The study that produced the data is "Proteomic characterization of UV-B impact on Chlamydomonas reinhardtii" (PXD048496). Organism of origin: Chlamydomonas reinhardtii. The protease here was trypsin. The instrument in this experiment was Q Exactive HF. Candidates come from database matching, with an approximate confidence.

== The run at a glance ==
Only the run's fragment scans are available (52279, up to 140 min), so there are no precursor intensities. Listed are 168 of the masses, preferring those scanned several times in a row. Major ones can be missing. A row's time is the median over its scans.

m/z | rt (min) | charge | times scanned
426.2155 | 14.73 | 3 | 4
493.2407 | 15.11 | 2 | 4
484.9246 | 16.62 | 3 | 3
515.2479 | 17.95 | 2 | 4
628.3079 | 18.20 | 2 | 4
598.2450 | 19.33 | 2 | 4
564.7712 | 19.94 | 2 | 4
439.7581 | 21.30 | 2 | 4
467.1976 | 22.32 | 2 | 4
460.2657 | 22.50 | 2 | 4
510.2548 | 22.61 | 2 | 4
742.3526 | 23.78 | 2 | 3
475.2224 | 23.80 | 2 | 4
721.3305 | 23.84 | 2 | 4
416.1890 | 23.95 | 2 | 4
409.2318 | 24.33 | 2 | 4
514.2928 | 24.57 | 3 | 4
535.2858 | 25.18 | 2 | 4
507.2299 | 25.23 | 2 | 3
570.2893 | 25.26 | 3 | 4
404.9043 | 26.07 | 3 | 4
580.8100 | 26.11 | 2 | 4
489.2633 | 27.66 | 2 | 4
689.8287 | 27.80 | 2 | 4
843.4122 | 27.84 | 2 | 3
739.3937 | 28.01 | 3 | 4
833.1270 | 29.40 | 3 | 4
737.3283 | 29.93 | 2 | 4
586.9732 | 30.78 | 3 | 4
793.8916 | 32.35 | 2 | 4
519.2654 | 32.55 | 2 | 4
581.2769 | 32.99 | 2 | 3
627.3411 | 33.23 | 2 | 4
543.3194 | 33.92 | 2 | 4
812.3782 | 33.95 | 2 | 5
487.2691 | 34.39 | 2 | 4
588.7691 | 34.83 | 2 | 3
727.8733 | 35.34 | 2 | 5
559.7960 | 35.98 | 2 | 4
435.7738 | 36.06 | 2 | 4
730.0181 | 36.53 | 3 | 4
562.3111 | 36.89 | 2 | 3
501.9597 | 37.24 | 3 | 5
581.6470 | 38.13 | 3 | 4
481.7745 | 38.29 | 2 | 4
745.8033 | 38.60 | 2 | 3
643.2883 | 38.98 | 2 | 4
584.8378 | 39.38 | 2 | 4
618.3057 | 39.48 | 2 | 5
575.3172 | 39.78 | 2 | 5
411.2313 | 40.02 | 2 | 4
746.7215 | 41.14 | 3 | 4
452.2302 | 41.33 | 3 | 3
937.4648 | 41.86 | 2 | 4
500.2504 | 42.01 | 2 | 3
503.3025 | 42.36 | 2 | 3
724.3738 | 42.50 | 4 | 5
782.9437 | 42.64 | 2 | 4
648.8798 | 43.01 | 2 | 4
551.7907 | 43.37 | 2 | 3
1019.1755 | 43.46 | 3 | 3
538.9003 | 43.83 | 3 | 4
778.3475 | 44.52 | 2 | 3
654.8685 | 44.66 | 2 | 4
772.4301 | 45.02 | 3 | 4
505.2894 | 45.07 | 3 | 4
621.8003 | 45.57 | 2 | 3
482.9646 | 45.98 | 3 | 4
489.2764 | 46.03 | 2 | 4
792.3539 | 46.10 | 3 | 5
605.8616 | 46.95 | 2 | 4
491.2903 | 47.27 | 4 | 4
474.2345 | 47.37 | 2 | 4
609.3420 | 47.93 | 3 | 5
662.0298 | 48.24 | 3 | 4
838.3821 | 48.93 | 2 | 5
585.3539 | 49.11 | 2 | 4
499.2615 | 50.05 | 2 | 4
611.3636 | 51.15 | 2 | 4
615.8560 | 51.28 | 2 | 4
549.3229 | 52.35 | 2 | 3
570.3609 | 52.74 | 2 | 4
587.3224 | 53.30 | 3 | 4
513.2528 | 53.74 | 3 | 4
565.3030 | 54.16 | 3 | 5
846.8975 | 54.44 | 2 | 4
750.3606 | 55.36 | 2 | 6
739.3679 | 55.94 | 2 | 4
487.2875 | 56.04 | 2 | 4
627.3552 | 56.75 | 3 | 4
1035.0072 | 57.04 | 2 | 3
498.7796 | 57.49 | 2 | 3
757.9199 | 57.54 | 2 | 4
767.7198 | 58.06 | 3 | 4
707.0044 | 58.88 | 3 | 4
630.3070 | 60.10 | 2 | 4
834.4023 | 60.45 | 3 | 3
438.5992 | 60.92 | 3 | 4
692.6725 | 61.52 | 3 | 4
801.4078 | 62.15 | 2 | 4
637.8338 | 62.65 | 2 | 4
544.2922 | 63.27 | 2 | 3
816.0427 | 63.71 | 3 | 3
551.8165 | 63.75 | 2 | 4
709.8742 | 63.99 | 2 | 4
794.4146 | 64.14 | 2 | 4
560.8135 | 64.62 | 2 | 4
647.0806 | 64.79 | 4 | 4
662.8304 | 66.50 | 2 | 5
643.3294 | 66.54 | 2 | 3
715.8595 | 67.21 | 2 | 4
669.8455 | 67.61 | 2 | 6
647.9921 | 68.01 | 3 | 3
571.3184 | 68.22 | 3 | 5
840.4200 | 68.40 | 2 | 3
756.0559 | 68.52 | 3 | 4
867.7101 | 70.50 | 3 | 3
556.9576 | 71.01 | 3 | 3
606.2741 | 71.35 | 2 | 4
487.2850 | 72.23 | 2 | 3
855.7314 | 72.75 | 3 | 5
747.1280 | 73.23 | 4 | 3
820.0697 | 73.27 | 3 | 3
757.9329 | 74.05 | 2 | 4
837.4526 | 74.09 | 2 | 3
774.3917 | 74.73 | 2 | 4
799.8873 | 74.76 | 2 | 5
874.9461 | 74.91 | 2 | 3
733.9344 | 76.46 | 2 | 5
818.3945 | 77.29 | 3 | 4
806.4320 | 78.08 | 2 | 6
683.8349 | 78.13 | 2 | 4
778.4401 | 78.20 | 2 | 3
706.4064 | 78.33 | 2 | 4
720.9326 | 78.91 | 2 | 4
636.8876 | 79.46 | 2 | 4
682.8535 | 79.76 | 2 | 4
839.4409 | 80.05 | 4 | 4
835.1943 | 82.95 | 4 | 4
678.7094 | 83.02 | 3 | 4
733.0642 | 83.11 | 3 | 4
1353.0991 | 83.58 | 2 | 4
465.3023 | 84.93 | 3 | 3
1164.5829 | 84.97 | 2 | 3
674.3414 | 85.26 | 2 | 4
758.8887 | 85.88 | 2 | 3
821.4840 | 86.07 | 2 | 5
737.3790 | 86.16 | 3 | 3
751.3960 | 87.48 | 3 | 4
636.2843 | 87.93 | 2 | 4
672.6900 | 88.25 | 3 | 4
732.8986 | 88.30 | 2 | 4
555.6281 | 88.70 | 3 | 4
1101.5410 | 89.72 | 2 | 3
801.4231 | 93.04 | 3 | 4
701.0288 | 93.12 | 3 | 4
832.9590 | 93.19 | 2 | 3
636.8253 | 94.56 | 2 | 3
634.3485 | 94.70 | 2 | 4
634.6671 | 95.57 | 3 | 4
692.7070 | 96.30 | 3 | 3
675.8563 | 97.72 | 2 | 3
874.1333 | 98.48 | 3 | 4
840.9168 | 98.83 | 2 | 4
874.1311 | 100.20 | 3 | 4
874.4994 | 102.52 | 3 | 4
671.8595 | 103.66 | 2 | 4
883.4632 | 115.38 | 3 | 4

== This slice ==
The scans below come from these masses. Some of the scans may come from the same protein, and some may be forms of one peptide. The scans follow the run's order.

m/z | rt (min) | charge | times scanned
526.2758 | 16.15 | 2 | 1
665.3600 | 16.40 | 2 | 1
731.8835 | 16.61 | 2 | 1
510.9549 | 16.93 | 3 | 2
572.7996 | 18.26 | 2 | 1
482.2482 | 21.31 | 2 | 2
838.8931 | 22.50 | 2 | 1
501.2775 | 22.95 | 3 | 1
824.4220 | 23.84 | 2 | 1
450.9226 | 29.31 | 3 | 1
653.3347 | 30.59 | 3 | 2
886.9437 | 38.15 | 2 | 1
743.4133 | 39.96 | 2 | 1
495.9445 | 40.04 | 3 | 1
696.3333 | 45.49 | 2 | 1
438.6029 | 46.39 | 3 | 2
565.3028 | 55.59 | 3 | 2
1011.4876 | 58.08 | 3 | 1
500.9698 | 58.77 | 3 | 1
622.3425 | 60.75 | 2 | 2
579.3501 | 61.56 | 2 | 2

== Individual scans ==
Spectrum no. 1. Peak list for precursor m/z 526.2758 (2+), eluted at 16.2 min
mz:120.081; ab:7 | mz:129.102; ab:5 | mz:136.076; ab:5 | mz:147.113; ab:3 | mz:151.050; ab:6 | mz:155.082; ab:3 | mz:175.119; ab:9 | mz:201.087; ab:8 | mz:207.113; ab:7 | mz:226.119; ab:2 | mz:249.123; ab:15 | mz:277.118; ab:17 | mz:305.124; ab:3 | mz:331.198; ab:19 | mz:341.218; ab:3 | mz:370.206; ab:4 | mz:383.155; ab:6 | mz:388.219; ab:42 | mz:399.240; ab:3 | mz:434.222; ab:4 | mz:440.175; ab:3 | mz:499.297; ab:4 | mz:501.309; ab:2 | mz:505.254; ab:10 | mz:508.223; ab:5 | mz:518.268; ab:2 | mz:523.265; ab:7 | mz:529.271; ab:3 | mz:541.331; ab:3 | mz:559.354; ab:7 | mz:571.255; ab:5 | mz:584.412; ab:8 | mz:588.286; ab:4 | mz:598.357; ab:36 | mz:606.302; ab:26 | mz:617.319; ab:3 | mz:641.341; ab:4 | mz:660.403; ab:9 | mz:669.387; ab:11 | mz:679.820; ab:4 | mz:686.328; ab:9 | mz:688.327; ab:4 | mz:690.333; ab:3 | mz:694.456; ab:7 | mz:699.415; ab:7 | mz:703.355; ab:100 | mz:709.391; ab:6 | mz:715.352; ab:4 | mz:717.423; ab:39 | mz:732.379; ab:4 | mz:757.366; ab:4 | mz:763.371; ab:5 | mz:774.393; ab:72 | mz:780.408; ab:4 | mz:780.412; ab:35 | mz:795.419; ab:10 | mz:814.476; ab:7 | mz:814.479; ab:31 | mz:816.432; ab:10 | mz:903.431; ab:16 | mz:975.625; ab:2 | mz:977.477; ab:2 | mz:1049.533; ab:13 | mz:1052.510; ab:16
Peak assignments: y1 = 147.113 | y4 = 388.219 | y5 = 501.309 | y6 = 598.357 | y7 = 669.387 | b4 = 383.155 | y1-18 = 129.102 | y4-18 = 370.206 | y8-18 = 780.412 | a2 = 155.082 | a3 = 226.119
Rank 1: (-17.03)-QAAEAPLPSGK - very strong

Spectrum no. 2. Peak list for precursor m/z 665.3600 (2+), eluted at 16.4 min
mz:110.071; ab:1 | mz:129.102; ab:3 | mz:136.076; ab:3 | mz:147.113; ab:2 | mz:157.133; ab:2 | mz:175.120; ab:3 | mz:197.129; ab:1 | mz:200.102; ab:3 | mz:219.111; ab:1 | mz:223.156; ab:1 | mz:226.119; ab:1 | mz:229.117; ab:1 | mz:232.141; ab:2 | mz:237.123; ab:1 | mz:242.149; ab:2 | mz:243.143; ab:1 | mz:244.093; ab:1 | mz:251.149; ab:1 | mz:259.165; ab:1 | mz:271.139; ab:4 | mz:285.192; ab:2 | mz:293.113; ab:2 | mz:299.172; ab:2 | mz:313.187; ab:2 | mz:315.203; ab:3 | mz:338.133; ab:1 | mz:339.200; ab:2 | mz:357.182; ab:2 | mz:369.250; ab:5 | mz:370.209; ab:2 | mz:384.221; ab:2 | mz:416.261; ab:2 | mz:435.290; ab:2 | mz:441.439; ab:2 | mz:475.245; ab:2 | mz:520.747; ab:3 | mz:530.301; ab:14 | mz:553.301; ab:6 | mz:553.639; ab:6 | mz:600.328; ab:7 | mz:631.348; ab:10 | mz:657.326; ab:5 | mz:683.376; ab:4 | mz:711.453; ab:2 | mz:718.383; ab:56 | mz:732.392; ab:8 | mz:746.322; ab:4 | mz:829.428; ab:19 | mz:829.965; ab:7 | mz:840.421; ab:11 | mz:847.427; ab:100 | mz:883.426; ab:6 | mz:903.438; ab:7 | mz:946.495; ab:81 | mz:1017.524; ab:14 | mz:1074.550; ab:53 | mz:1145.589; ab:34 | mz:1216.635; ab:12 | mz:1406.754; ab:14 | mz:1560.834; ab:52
Peak assignments: y1 = 175.120 | y2 = 232.141 | y4 = 416.261 | y6 = 530.301 | y7 = 631.348 | y8 = 718.383 | y9 = 847.427 | y10 = 946.495 | y11 = 1017.524 | y12 = 1074.550 | y13 = 1145.589 | y14 = 1216.635 | b4 = 313.187 | b5 = 384.221 | y9-18 = 829.428 | a2 = 157.133 | a4 = 285.192 | int. AAG = 200.102 | int. VE = 229.117 | int. GAL = 242.149 | int. AAGA = 271.139 | int. AGAV = 299.172
Rank 1: LAAGAVESTGGALGR - very strong

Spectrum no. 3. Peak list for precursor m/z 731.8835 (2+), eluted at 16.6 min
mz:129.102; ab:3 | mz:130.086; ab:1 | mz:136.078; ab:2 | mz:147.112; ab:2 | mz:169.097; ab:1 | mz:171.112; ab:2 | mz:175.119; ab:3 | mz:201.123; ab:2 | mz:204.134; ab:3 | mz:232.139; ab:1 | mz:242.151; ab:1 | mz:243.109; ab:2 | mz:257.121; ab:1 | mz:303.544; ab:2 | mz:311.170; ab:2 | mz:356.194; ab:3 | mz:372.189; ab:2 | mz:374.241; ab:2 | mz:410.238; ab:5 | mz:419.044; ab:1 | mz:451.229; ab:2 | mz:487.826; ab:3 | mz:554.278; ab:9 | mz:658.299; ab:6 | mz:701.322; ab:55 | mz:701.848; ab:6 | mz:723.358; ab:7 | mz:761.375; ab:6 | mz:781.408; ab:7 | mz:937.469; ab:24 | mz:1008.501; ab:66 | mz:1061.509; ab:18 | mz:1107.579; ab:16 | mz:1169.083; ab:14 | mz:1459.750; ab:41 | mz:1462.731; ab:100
Peak assignments: no assignments
Rank 1: no peptide assigned

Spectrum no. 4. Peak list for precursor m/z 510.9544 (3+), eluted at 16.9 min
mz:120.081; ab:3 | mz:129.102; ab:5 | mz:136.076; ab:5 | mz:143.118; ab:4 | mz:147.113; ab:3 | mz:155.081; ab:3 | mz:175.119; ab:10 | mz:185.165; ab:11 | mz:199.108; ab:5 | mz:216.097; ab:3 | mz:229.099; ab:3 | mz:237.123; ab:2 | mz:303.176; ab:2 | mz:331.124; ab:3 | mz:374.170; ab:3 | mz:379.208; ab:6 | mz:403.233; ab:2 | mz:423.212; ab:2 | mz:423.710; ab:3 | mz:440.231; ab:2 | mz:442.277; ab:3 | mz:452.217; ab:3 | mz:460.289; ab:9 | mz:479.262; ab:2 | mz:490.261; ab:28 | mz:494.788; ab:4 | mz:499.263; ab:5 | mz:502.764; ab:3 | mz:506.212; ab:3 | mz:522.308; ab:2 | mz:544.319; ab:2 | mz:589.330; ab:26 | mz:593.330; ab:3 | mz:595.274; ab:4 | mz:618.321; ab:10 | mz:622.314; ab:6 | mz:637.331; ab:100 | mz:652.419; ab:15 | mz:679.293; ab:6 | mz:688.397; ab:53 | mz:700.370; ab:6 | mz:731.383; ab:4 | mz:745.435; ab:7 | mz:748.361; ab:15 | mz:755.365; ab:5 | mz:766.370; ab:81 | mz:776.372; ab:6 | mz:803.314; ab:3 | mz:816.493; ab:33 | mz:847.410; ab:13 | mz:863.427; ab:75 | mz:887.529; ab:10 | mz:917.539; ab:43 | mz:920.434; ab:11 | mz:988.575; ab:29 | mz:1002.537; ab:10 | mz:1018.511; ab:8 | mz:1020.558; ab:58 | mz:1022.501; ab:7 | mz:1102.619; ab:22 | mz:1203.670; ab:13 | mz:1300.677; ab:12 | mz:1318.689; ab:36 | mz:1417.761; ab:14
Peak assignments: y1 = 175.119 | y4 = 460.289 | y5 = 589.330 | y6 = 688.397 | y7 = 816.493 | y8 = 917.539 | y9 = 988.575 | y9^2+ = 494.788 | y10 = 1102.619 | y11 = 1203.670 | y12 = 1318.689 | y13 = 1417.761 | y4-18 = 442.277 | y11-18^2+ = 593.330 | y12-18 = 1300.677 | a2 = 185.165 | int. DTN = 331.124
Rank 1: LVDTNATKVESVVR - very strong

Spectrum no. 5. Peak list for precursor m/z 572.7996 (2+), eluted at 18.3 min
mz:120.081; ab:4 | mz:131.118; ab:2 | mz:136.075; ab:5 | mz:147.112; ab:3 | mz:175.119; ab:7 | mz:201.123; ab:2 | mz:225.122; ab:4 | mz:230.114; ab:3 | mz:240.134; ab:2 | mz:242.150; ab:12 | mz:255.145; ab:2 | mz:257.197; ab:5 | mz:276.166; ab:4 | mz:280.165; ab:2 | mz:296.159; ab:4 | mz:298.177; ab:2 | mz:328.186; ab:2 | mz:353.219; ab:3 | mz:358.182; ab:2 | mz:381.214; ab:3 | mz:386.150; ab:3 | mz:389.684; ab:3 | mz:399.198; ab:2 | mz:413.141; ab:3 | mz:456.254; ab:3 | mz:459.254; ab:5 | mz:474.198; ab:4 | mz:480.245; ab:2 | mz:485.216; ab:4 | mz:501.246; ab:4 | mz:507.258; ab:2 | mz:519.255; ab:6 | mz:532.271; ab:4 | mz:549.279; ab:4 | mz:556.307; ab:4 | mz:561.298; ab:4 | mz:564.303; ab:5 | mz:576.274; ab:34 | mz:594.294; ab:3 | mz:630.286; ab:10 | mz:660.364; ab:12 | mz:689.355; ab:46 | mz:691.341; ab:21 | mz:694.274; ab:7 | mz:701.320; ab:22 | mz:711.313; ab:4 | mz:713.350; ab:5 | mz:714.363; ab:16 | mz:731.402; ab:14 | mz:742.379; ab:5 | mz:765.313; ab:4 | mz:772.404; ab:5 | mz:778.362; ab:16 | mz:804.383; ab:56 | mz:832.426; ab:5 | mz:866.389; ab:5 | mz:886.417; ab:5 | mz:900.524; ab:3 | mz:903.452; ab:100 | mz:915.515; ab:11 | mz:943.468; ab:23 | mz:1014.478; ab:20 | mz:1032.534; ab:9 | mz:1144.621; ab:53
Peak assignments: y1 = 175.119 | y2 = 276.166 | y5 = 519.255 | y6 = 576.274 | y7 = 689.355 | y8 = 804.383 | y9 = 903.452 | b2 = 242.150 | y5-18 = 501.246 | y9-17 = 886.417 | y10-17 = 1014.478 | y10-18^2+ = 507.258 | b2-17 = 225.122 | int. VDI = 328.186
Rank 1: LQVDIGGGETR - very strong

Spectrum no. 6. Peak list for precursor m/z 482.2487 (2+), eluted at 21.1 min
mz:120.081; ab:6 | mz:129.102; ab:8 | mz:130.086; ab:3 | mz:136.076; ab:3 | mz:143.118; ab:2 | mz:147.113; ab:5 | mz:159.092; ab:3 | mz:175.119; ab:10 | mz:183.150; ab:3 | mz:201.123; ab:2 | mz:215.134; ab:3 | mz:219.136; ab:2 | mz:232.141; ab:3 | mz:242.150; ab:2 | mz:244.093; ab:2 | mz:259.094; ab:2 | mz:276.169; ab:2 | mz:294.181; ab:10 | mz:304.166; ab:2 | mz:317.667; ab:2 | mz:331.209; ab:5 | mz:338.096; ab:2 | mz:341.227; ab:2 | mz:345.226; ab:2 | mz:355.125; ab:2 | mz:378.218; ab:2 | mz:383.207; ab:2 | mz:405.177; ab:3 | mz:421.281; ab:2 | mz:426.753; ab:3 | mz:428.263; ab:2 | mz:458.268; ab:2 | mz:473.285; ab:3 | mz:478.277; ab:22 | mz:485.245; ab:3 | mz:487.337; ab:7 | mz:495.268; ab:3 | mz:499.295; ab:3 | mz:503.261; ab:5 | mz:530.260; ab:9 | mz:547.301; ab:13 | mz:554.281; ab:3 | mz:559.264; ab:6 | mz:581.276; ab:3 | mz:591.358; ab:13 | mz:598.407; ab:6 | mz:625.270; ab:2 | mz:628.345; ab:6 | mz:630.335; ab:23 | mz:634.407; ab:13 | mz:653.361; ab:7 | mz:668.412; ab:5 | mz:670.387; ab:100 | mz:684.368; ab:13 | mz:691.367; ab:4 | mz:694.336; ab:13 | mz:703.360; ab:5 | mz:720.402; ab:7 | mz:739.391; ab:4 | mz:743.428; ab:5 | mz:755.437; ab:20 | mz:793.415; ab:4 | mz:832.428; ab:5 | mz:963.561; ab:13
Peak assignments: y1 = 175.119 | y2 = 232.141 | y3 = 331.209 | y4 = 478.277 | y5 = 591.358 | y6 = 720.402 | b2 = 244.093 | b3-18 = 355.125 | imm(F) = 120.081
Rank 1: ENELFVGR - very strong

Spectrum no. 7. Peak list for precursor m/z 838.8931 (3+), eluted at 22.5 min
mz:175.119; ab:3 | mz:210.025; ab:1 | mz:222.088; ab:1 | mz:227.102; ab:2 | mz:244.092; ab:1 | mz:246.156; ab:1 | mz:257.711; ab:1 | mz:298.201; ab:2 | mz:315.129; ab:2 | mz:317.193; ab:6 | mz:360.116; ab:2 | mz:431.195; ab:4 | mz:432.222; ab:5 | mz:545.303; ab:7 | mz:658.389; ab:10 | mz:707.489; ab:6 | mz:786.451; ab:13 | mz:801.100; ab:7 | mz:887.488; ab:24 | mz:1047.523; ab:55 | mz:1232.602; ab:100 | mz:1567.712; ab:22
Peak assignments: no assignments
Rank 1: unknown

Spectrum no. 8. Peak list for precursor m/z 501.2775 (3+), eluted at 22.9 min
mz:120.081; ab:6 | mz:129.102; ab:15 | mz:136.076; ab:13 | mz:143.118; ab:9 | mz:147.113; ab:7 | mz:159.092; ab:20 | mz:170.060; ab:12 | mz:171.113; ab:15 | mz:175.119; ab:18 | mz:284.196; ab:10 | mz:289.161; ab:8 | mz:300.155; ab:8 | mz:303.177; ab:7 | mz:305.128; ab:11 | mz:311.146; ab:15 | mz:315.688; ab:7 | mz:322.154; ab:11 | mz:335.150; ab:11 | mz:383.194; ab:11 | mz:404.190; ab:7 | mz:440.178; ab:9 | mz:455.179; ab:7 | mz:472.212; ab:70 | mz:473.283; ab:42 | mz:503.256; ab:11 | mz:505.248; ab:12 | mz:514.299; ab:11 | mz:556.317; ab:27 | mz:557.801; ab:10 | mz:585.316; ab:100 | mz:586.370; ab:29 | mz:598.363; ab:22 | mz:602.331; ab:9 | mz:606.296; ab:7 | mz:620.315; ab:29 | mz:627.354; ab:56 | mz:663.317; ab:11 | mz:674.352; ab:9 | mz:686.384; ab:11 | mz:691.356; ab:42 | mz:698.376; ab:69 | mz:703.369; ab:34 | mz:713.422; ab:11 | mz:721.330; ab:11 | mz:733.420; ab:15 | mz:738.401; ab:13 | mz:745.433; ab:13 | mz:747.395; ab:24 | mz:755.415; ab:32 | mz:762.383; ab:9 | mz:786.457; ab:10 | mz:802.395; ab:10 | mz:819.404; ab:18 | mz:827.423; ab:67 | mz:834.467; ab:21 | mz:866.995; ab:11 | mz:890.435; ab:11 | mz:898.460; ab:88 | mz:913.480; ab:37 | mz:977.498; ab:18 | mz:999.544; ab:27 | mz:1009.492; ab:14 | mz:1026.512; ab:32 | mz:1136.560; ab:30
Peak assignments: y1 = 175.119 | y2 = 303.177 | y4 = 473.283 | y5 = 620.315 | y6 = 691.356 | y7 = 819.404 | b2 = 171.113 | b3 = 284.196 | y5-64 = 556.317 | y6-64 = 627.354 | y7-64 = 755.415 | y7-17 = 802.395 | y9-64 = 913.480 | a2 = 143.118
Rank 1: VALIQSAQAM(+15.99)GIQR - very strong

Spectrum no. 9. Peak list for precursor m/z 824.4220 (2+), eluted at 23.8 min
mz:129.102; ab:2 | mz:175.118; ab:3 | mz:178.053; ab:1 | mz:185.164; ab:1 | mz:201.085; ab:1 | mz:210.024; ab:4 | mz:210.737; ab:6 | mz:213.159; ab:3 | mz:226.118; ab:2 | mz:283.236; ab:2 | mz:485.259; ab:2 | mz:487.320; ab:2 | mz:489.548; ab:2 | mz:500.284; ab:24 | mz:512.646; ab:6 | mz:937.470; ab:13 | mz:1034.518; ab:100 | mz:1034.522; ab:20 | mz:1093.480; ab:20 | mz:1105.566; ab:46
Peak assignments: y1 = 175.118 | y4 = 500.284 | y8 = 937.470 | y9 = 1034.522 | y10 = 1105.566 | b2 = 213.159 | a2 = 185.164 | int. EA = 201.085 | int. PQ = 226.118
Rank 1: VLEAEAPPQPDPIDR picked at isotope +1 - strong

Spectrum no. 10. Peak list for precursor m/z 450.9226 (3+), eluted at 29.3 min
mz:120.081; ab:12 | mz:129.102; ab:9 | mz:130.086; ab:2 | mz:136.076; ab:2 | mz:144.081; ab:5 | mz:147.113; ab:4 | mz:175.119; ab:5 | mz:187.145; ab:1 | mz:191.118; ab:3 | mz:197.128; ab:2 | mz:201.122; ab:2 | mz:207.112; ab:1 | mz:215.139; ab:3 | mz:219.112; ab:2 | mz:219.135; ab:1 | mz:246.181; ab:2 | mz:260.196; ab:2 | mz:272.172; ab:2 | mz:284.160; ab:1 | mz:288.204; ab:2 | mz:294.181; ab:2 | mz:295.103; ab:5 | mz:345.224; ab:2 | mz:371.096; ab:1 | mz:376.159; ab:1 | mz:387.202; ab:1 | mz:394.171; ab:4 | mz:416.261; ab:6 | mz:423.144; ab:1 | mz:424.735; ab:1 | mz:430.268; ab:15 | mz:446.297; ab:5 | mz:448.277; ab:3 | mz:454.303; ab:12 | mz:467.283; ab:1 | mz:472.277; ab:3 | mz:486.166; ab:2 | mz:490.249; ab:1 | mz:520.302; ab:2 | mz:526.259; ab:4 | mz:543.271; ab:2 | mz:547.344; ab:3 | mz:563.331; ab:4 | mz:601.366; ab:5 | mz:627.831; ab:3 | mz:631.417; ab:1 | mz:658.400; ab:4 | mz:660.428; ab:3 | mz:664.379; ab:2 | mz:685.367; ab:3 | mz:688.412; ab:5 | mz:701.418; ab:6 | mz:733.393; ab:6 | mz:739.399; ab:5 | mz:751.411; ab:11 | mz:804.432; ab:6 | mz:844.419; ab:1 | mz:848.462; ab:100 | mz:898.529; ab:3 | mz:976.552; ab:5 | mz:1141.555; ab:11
Peak assignments: y1 = 175.119 | y2 = 288.204 | y3 = 345.224 | y4 = 416.261 | y5 = 563.331 | y6 = 664.379 | y7 = 751.411 | y8 = 848.462 | y8^2+ = 424.735 | y9 = 976.552 | b2 = 219.112 | y7-18 = 733.393 | a2 = 191.118 | imm(F) = 120.081
Rank 1: FAGVKPSTFAGIR - very strong

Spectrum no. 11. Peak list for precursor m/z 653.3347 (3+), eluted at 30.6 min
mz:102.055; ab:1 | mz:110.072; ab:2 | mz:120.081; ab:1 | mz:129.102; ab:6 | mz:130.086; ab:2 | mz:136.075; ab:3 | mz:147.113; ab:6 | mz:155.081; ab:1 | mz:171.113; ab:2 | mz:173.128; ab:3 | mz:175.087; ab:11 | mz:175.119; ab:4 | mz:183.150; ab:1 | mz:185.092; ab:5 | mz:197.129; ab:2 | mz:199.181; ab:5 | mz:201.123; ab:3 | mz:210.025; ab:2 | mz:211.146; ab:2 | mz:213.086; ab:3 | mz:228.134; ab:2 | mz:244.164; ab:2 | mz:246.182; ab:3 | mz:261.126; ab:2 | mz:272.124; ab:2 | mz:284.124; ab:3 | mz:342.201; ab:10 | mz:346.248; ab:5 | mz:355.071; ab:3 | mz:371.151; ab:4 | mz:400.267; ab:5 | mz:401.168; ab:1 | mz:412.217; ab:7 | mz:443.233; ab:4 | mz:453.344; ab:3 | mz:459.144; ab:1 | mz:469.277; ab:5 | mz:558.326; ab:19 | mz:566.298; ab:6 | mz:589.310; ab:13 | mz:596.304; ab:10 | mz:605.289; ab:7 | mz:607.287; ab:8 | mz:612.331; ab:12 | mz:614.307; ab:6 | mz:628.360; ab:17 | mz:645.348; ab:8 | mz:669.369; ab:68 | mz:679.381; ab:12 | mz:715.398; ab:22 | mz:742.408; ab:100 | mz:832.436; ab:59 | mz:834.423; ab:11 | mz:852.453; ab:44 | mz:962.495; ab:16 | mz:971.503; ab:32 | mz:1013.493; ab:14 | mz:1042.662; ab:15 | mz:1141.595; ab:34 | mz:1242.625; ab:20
Peak assignments: y1 = 147.113 | y3 = 346.248 | y5 = 558.326 | y6 = 645.348 | y7 = 742.408 | y11 = 1141.595 | y12 = 1242.625 | b3 = 228.134 | y1-17 = 130.086 | y13-18^2+ = 669.369 | a2 = 129.102 | int. PDA = 284.124 | int. PDAK = 412.217 | int. PSPDAK = 596.304
Rank 1: VGADLM(+15.99)LTGLNDPSPDAKK - strong
Further peaks fit a co-eluting peptide: LIDLHSPADVVK, 2+, precursor 653.87. Ions: y2 = 246.182 | b3 = 342.201 | b6 = 679.381 | y7 = 715.398 | y8 = 852.453 | b9 = 962.495

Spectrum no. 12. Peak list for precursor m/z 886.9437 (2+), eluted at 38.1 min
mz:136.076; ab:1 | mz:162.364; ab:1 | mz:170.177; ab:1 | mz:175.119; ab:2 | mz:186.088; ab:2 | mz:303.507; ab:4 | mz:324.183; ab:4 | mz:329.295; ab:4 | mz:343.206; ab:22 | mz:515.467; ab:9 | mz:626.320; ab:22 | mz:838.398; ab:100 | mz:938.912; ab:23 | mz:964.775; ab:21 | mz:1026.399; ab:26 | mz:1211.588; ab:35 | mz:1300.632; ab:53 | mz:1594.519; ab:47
Peak assignments: y1 = 175.119 | y3 = 343.206 | y6 = 626.320 | y8 = 838.398 | y12 = 1300.632 | b2 = 186.088 | imm(Y) = 136.076
Rank 1: GQTSVLYSVPDAPDPAR - strong

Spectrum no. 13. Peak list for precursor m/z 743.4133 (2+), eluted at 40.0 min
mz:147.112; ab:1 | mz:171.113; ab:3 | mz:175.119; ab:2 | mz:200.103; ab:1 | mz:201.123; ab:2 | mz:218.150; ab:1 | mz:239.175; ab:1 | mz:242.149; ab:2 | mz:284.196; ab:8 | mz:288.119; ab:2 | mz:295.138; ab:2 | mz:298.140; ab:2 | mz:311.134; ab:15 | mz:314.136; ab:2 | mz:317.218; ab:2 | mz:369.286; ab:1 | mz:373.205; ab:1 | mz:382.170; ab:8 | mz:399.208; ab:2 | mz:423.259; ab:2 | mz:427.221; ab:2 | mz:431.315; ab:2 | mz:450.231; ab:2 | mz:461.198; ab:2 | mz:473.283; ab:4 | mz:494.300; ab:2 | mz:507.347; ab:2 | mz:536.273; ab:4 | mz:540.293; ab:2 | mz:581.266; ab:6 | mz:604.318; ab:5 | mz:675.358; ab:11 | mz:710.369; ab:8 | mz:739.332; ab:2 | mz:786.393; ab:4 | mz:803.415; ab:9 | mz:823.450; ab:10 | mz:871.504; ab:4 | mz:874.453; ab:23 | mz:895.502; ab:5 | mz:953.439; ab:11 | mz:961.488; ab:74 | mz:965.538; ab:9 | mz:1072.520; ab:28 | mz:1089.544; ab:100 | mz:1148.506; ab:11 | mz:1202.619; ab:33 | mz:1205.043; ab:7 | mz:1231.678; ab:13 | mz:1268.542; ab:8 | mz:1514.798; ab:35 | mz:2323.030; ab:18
Against scan 8, the neutral mass is about 16.00 Da lighter. The peaks in common include scan 8's b2, b3, y1 and y4. Moved by the same mass: scan 8's y5 to 604.318, y6 to 675.358, y7 to 803.415.
Peak assignments: y1 = 175.119 | y4 = 473.283 | y5 = 604.318 | y6 = 675.358 | y7 = 803.415 | y8 = 874.453 | y9 = 961.488 | y10 = 1089.544 | y11 = 1202.619 | b2 = 171.113 | b3 = 284.196 | y7-17 = 786.393 | y10-17 = 1072.520 | y10-18^2+ = 536.273 | int. AQ = 200.103 | int. IQ = 242.149
Rank 1: VALIQSAQAMGIQR - very strong

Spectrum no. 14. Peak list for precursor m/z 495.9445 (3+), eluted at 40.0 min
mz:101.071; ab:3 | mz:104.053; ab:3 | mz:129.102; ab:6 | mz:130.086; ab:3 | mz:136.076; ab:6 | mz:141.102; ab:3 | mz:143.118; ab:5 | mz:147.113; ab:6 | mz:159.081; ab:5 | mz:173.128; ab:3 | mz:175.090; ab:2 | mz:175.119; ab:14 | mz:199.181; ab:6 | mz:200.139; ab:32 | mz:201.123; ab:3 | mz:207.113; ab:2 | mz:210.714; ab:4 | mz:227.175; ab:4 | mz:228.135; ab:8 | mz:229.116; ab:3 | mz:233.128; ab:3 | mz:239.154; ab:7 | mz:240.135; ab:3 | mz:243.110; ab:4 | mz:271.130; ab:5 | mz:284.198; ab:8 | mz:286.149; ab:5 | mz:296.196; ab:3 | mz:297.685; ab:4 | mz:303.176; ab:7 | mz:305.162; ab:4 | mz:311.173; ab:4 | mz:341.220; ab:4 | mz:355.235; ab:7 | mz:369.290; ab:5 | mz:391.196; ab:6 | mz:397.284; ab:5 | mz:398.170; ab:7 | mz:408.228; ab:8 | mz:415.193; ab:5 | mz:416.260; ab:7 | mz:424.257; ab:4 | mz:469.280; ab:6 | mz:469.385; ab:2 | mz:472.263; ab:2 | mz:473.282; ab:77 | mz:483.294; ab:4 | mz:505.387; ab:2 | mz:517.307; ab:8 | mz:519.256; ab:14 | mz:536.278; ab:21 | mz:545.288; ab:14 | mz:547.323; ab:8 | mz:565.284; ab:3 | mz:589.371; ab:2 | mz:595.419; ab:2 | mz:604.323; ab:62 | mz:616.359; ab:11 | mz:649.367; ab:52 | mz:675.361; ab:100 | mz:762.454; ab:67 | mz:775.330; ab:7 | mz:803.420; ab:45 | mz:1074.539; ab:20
Same neutral mass as scan 13, in a different charge state and at about the same time. Shared peaks include scan 13's b3, y1, y4, y5, y6 and y7.
Peak assignments: y1 = 175.119 | y2 = 303.176 | y3 = 416.260 | y4 = 473.282 | y5 = 604.323 | y6 = 675.361 | y7 = 803.420 | b3 = 284.198 | b4 = 397.284 | y2-17 = 286.149 | y10-18^2+ = 536.278 | y12-18^2+ = 649.367 | a2 = 143.118 | int. LI-28 = 199.181 | int. LI = 227.175 | int. LIQ = 355.235 | int. QSAQ = 415.193 | imm(Q) = 101.071 | imm(M) = 104.053
Rank 1: VALIQSAQAMGIQR - very strong

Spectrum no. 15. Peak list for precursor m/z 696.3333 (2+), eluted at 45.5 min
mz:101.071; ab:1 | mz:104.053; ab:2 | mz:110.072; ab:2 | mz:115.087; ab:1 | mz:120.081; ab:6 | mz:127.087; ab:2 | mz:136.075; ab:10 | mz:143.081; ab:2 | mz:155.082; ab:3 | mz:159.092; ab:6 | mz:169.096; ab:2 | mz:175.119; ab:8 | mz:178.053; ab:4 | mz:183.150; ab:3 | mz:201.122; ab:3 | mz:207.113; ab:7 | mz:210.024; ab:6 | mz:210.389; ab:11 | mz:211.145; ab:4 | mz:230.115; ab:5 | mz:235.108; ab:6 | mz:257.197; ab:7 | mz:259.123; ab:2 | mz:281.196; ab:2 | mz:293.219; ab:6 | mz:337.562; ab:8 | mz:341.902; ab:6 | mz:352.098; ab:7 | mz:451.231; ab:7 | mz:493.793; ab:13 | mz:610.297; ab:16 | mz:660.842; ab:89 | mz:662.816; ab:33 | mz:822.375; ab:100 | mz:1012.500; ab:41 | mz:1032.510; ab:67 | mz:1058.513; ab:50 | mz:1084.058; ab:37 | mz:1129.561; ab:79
Peak assignments: y1 = 175.119 | y6 = 610.297 | y8 = 822.375 | y10 = 1032.510 | y11 = 1129.561 | a2 = 235.108 | int. PL-28 = 183.150 | int. PL = 211.145 | imm(F) = 120.081 | imm(Y) = 136.075
Rank 1: DFPPLPDGYGASR - strong

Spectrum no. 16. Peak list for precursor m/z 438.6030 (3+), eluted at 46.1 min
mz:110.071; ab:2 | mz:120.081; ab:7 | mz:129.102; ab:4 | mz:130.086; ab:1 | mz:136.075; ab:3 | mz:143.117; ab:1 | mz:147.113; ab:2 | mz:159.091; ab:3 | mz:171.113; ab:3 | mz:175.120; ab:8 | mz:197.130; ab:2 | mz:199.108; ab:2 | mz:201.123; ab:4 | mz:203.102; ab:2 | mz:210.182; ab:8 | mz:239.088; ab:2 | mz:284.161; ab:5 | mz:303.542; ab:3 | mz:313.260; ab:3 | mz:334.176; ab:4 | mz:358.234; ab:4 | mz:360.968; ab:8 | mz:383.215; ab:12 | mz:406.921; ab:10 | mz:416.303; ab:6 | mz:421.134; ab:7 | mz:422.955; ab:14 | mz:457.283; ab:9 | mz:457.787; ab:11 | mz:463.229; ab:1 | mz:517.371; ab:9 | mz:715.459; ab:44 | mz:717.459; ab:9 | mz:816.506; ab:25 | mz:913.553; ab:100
Peak assignments: y1 = 175.120 | y3 = 416.303 | y5 = 715.459 | y5^2+ = 358.234 | y6 = 816.506 | y7 = 913.553 | y7^2+ = 457.283 | b2 = 201.123 | b3-18 = 284.161 | int. PT-28 = 171.113 | int. VP = 197.130 | int. PT = 199.108 | int. TT = 203.102 | imm(W) = 159.091
Rank 1: VTTVPTWLLKR - very strong

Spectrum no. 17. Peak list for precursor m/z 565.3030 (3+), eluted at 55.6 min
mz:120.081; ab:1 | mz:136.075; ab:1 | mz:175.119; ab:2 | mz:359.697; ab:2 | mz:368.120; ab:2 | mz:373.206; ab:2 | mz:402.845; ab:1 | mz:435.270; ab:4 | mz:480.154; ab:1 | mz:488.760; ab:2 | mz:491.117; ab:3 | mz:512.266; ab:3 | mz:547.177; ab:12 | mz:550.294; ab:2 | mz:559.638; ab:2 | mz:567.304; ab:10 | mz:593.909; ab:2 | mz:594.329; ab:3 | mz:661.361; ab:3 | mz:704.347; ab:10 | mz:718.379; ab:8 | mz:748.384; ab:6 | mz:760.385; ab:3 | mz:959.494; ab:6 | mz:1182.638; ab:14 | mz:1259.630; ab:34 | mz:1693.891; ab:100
Peak assignments: y1 = 175.119 | y3 = 435.270 | y4 = 550.294 | y6 = 718.379 | y6^2+ = 359.697 | y10 = 1182.638 | b4 = 512.266 | b8^2+ = 488.760 | b11 = 1259.630 | b13^2+ = 760.385 | y11-17^2+ = 661.361 | b6-17 = 748.384 | b8-17 = 959.494 | prec-17^3+ = 559.638 | prec = 1693.891 | imm(F) = 120.081
Rank 1: C(+39.99)LVRPRPNPADFLR - very weak

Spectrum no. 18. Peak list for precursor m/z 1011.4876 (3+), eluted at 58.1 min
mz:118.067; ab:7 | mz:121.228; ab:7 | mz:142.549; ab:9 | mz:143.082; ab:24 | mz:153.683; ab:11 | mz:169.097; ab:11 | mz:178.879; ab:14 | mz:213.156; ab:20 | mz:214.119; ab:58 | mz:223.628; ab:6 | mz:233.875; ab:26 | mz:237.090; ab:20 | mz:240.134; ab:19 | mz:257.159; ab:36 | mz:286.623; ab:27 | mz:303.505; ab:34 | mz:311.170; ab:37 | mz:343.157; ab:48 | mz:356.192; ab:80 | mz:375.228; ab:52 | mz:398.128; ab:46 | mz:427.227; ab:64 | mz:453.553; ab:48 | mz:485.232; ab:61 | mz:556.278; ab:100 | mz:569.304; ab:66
Peak assignments: b2 = 143.082 | b3 = 214.119 | b5 = 356.192 | b6 = 427.227
Rank 1: AAAAAASHNARAALM(+15.99)EEHGERGTPWFHR picked at isotope +1 - weak

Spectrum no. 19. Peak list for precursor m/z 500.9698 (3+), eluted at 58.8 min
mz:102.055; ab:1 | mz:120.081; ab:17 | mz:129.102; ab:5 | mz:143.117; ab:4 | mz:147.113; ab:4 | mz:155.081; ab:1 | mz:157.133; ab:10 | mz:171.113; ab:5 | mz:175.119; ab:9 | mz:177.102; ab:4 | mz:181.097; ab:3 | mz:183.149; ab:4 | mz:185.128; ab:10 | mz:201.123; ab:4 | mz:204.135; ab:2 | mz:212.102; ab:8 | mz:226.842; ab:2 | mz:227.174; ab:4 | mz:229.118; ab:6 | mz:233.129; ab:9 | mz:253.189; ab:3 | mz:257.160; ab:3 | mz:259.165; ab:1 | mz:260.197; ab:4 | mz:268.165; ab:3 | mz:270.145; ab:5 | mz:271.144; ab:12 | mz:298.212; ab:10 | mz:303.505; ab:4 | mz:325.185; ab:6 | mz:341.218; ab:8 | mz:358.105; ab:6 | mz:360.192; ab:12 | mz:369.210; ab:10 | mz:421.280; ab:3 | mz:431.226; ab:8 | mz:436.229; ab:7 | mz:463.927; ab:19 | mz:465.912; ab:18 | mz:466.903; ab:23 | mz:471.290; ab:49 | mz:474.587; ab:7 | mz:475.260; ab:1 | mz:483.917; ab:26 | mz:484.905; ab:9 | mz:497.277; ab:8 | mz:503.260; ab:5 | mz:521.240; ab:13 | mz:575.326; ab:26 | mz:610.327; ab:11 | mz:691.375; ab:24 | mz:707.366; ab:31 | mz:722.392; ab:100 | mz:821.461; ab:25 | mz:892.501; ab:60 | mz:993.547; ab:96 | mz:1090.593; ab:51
Peak assignments: y1 = 175.119 | y5 = 575.326 | y6 = 722.392 | y7 = 821.461 | y8 = 892.501 | y9 = 993.547 | y9^2+ = 497.277 | y10 = 1090.593 | b2 = 185.128 | b3 = 298.212 | a2 = 157.133 | int. AV-28 = 143.117 | int. AV = 171.113 | int. LL = 227.174 | int. PTA = 270.145 | int. PTAV = 369.210 | imm(F) = 120.081
Rank 1: ALLLPTAVFSANKR - very strong

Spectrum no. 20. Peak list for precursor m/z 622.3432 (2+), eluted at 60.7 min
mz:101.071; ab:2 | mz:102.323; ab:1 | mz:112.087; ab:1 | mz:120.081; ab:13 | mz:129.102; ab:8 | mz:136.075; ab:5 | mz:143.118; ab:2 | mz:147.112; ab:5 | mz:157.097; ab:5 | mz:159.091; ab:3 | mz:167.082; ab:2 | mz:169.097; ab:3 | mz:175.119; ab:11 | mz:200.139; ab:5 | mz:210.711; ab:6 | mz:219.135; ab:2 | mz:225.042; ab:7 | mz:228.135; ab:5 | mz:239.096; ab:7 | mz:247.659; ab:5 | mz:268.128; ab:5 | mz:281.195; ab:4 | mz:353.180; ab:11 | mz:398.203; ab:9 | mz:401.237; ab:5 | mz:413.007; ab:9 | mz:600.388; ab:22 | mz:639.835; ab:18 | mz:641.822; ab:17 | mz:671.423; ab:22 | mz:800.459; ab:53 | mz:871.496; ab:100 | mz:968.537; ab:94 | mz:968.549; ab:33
Peak assignments: y1 = 175.119 | y5 = 600.388 | y6 = 671.423 | y7 = 800.459 | y8 = 871.496 | y9 = 968.549 | a2 = 101.071 | int. PA = 169.097 | imm(R-17) = 112.087 | imm(F) = 120.081
Rank 1: AGFPAEALQALR - very strong

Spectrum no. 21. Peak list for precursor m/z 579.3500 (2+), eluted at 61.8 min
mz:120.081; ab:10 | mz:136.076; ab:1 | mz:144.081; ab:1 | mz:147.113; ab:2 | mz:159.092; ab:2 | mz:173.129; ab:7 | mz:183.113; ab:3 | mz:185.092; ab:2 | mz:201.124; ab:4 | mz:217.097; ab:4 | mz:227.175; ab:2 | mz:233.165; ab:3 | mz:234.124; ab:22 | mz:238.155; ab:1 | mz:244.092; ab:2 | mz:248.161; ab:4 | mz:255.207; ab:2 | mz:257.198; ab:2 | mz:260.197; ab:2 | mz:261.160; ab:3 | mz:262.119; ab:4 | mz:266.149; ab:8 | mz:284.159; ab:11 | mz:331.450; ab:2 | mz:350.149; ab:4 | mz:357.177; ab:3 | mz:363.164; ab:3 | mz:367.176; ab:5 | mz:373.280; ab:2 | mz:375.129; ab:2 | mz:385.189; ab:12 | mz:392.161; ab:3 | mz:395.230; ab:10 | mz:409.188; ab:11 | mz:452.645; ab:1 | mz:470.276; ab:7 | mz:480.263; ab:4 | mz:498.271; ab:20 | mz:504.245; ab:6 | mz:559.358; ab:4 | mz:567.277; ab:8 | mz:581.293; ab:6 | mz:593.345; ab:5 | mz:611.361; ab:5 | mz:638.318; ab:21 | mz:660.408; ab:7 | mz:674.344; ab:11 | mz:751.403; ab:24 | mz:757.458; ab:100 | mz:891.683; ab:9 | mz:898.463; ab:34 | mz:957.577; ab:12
Relative to scan 16, this peptide measures about 156.10 Da lighter. Recurring here: that scan's b2. Shifted by that mass: scan 16's y3 to 260.197 (y2 here), y5 to 559.358 (y4 here), y6 to 660.408 (y5 here), y7 to 757.458 (y6 here).
Peak assignments: y1 = 147.113 | y2 = 260.197 | y3 = 373.280 | y4 = 559.358 | y5 = 660.408 | y6 = 757.458 | y8 = 957.577 | b2 = 201.124 | b2-18 = 183.113 | b3-18 = 284.159 | a2 = 173.129 | int. PTW-18 = 367.176 | int. PTW = 385.189 | int. PTWL = 498.271 | imm(W) = 159.092
Rank 1: VTTVPTWLLK - very strong

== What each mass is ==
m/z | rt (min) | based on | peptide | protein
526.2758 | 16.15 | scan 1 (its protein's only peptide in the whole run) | (-17.03)-QAAEAPLPSGK | Sucrose phosphatase-like domain-containing protein (A0A2K3CMV5) (rests on one peptide)
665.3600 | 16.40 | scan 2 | LAAGAVESTGGALGR | Uncharacterized protein (A0A2K3E4Q3)
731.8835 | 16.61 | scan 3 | not assigned | -
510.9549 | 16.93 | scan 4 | LVDTNATKVESVVR | Large ribosomal subunit protein uL11c (A8ICE4)
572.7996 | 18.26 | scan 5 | LQVDIGGGETR | tRNA-binding domain-containing protein (A0A2K3DJL0)
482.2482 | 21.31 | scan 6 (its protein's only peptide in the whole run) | ENELFVGR | PSBS1 (or a close relative) (rests on one peptide)
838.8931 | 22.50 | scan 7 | not assigned | -
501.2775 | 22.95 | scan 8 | VALIQSAQAM(+15.99)GIQR | NmrA-like domain-containing protein (A8JDK2)
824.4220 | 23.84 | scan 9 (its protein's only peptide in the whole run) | VLEAEAPPQPDPIDR picked at isotope +1 | Uncharacterized protein (A0A2K3CVC7) (rests on one peptide)
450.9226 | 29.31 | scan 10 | FAGVKPSTFAGIR | SET domain-containing protein (A0A2K3DH51)
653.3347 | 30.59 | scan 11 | VGADLM(+15.99)LTGLNDPSPDAKK | Eukaryotic translation initiation factor 3 subunit F (A0A2K3CT30)
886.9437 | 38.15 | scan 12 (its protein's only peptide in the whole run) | GQTSVLYSVPDAPDPAR | Uncharacterized protein (A8J307) (rests on one peptide)
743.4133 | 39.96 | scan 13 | VALIQSAQAMGIQR | NmrA-like domain-containing protein (A8JDK2)
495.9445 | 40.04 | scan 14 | VALIQSAQAMGIQR | NmrA-like domain-containing protein (A8JDK2)
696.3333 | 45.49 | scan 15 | DFPPLPDGYGASR | Uncharacterized protein (A8J7S1)
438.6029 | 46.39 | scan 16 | VTTVPTWLLKR | NmrA-like domain-containing protein (A8JDK2)
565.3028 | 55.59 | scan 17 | C(+39.99)LVRPRPNPADFLR (only a guess) | NmrA-like domain-containing protein (A8JDK2), if the peptide is right
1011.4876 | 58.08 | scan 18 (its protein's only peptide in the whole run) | AAAAAASHNARAALM(+15.99)EEHGERGTPWFHR picked at isotope +1 (only a guess) | Reverse transcriptase domain-containing protein (A0A2K3CNB8), if the peptide is right (rests on one peptide)
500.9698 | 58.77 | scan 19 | ALLLPTAVFSANKR | Protein arginine N-methyltransferase (A0A2K3DXG2)
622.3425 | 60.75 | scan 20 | AGFPAEALQALR | SET domain-containing protein (A0A2K3DH51)
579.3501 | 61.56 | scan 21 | VTTVPTWLLK | NmrA-like domain-containing protein (A8JDK2)

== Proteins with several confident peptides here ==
- Scans 8, 13, 14, 16 and 21: 3 peptides of NmrA-like domain-containing protein (CHLRE_02g142146v5, A8JDK2). These scans cover residues 143-156 and 279-289 of its 372 residues. Scan 17 may belong here too.
- Scans 10 and 20: 2 peptides of SET domain-containing protein (CHLRE_08g368700v5, A0A2K3DH51). These scans cover residues 78-90 and 407-418 of its 517 residues.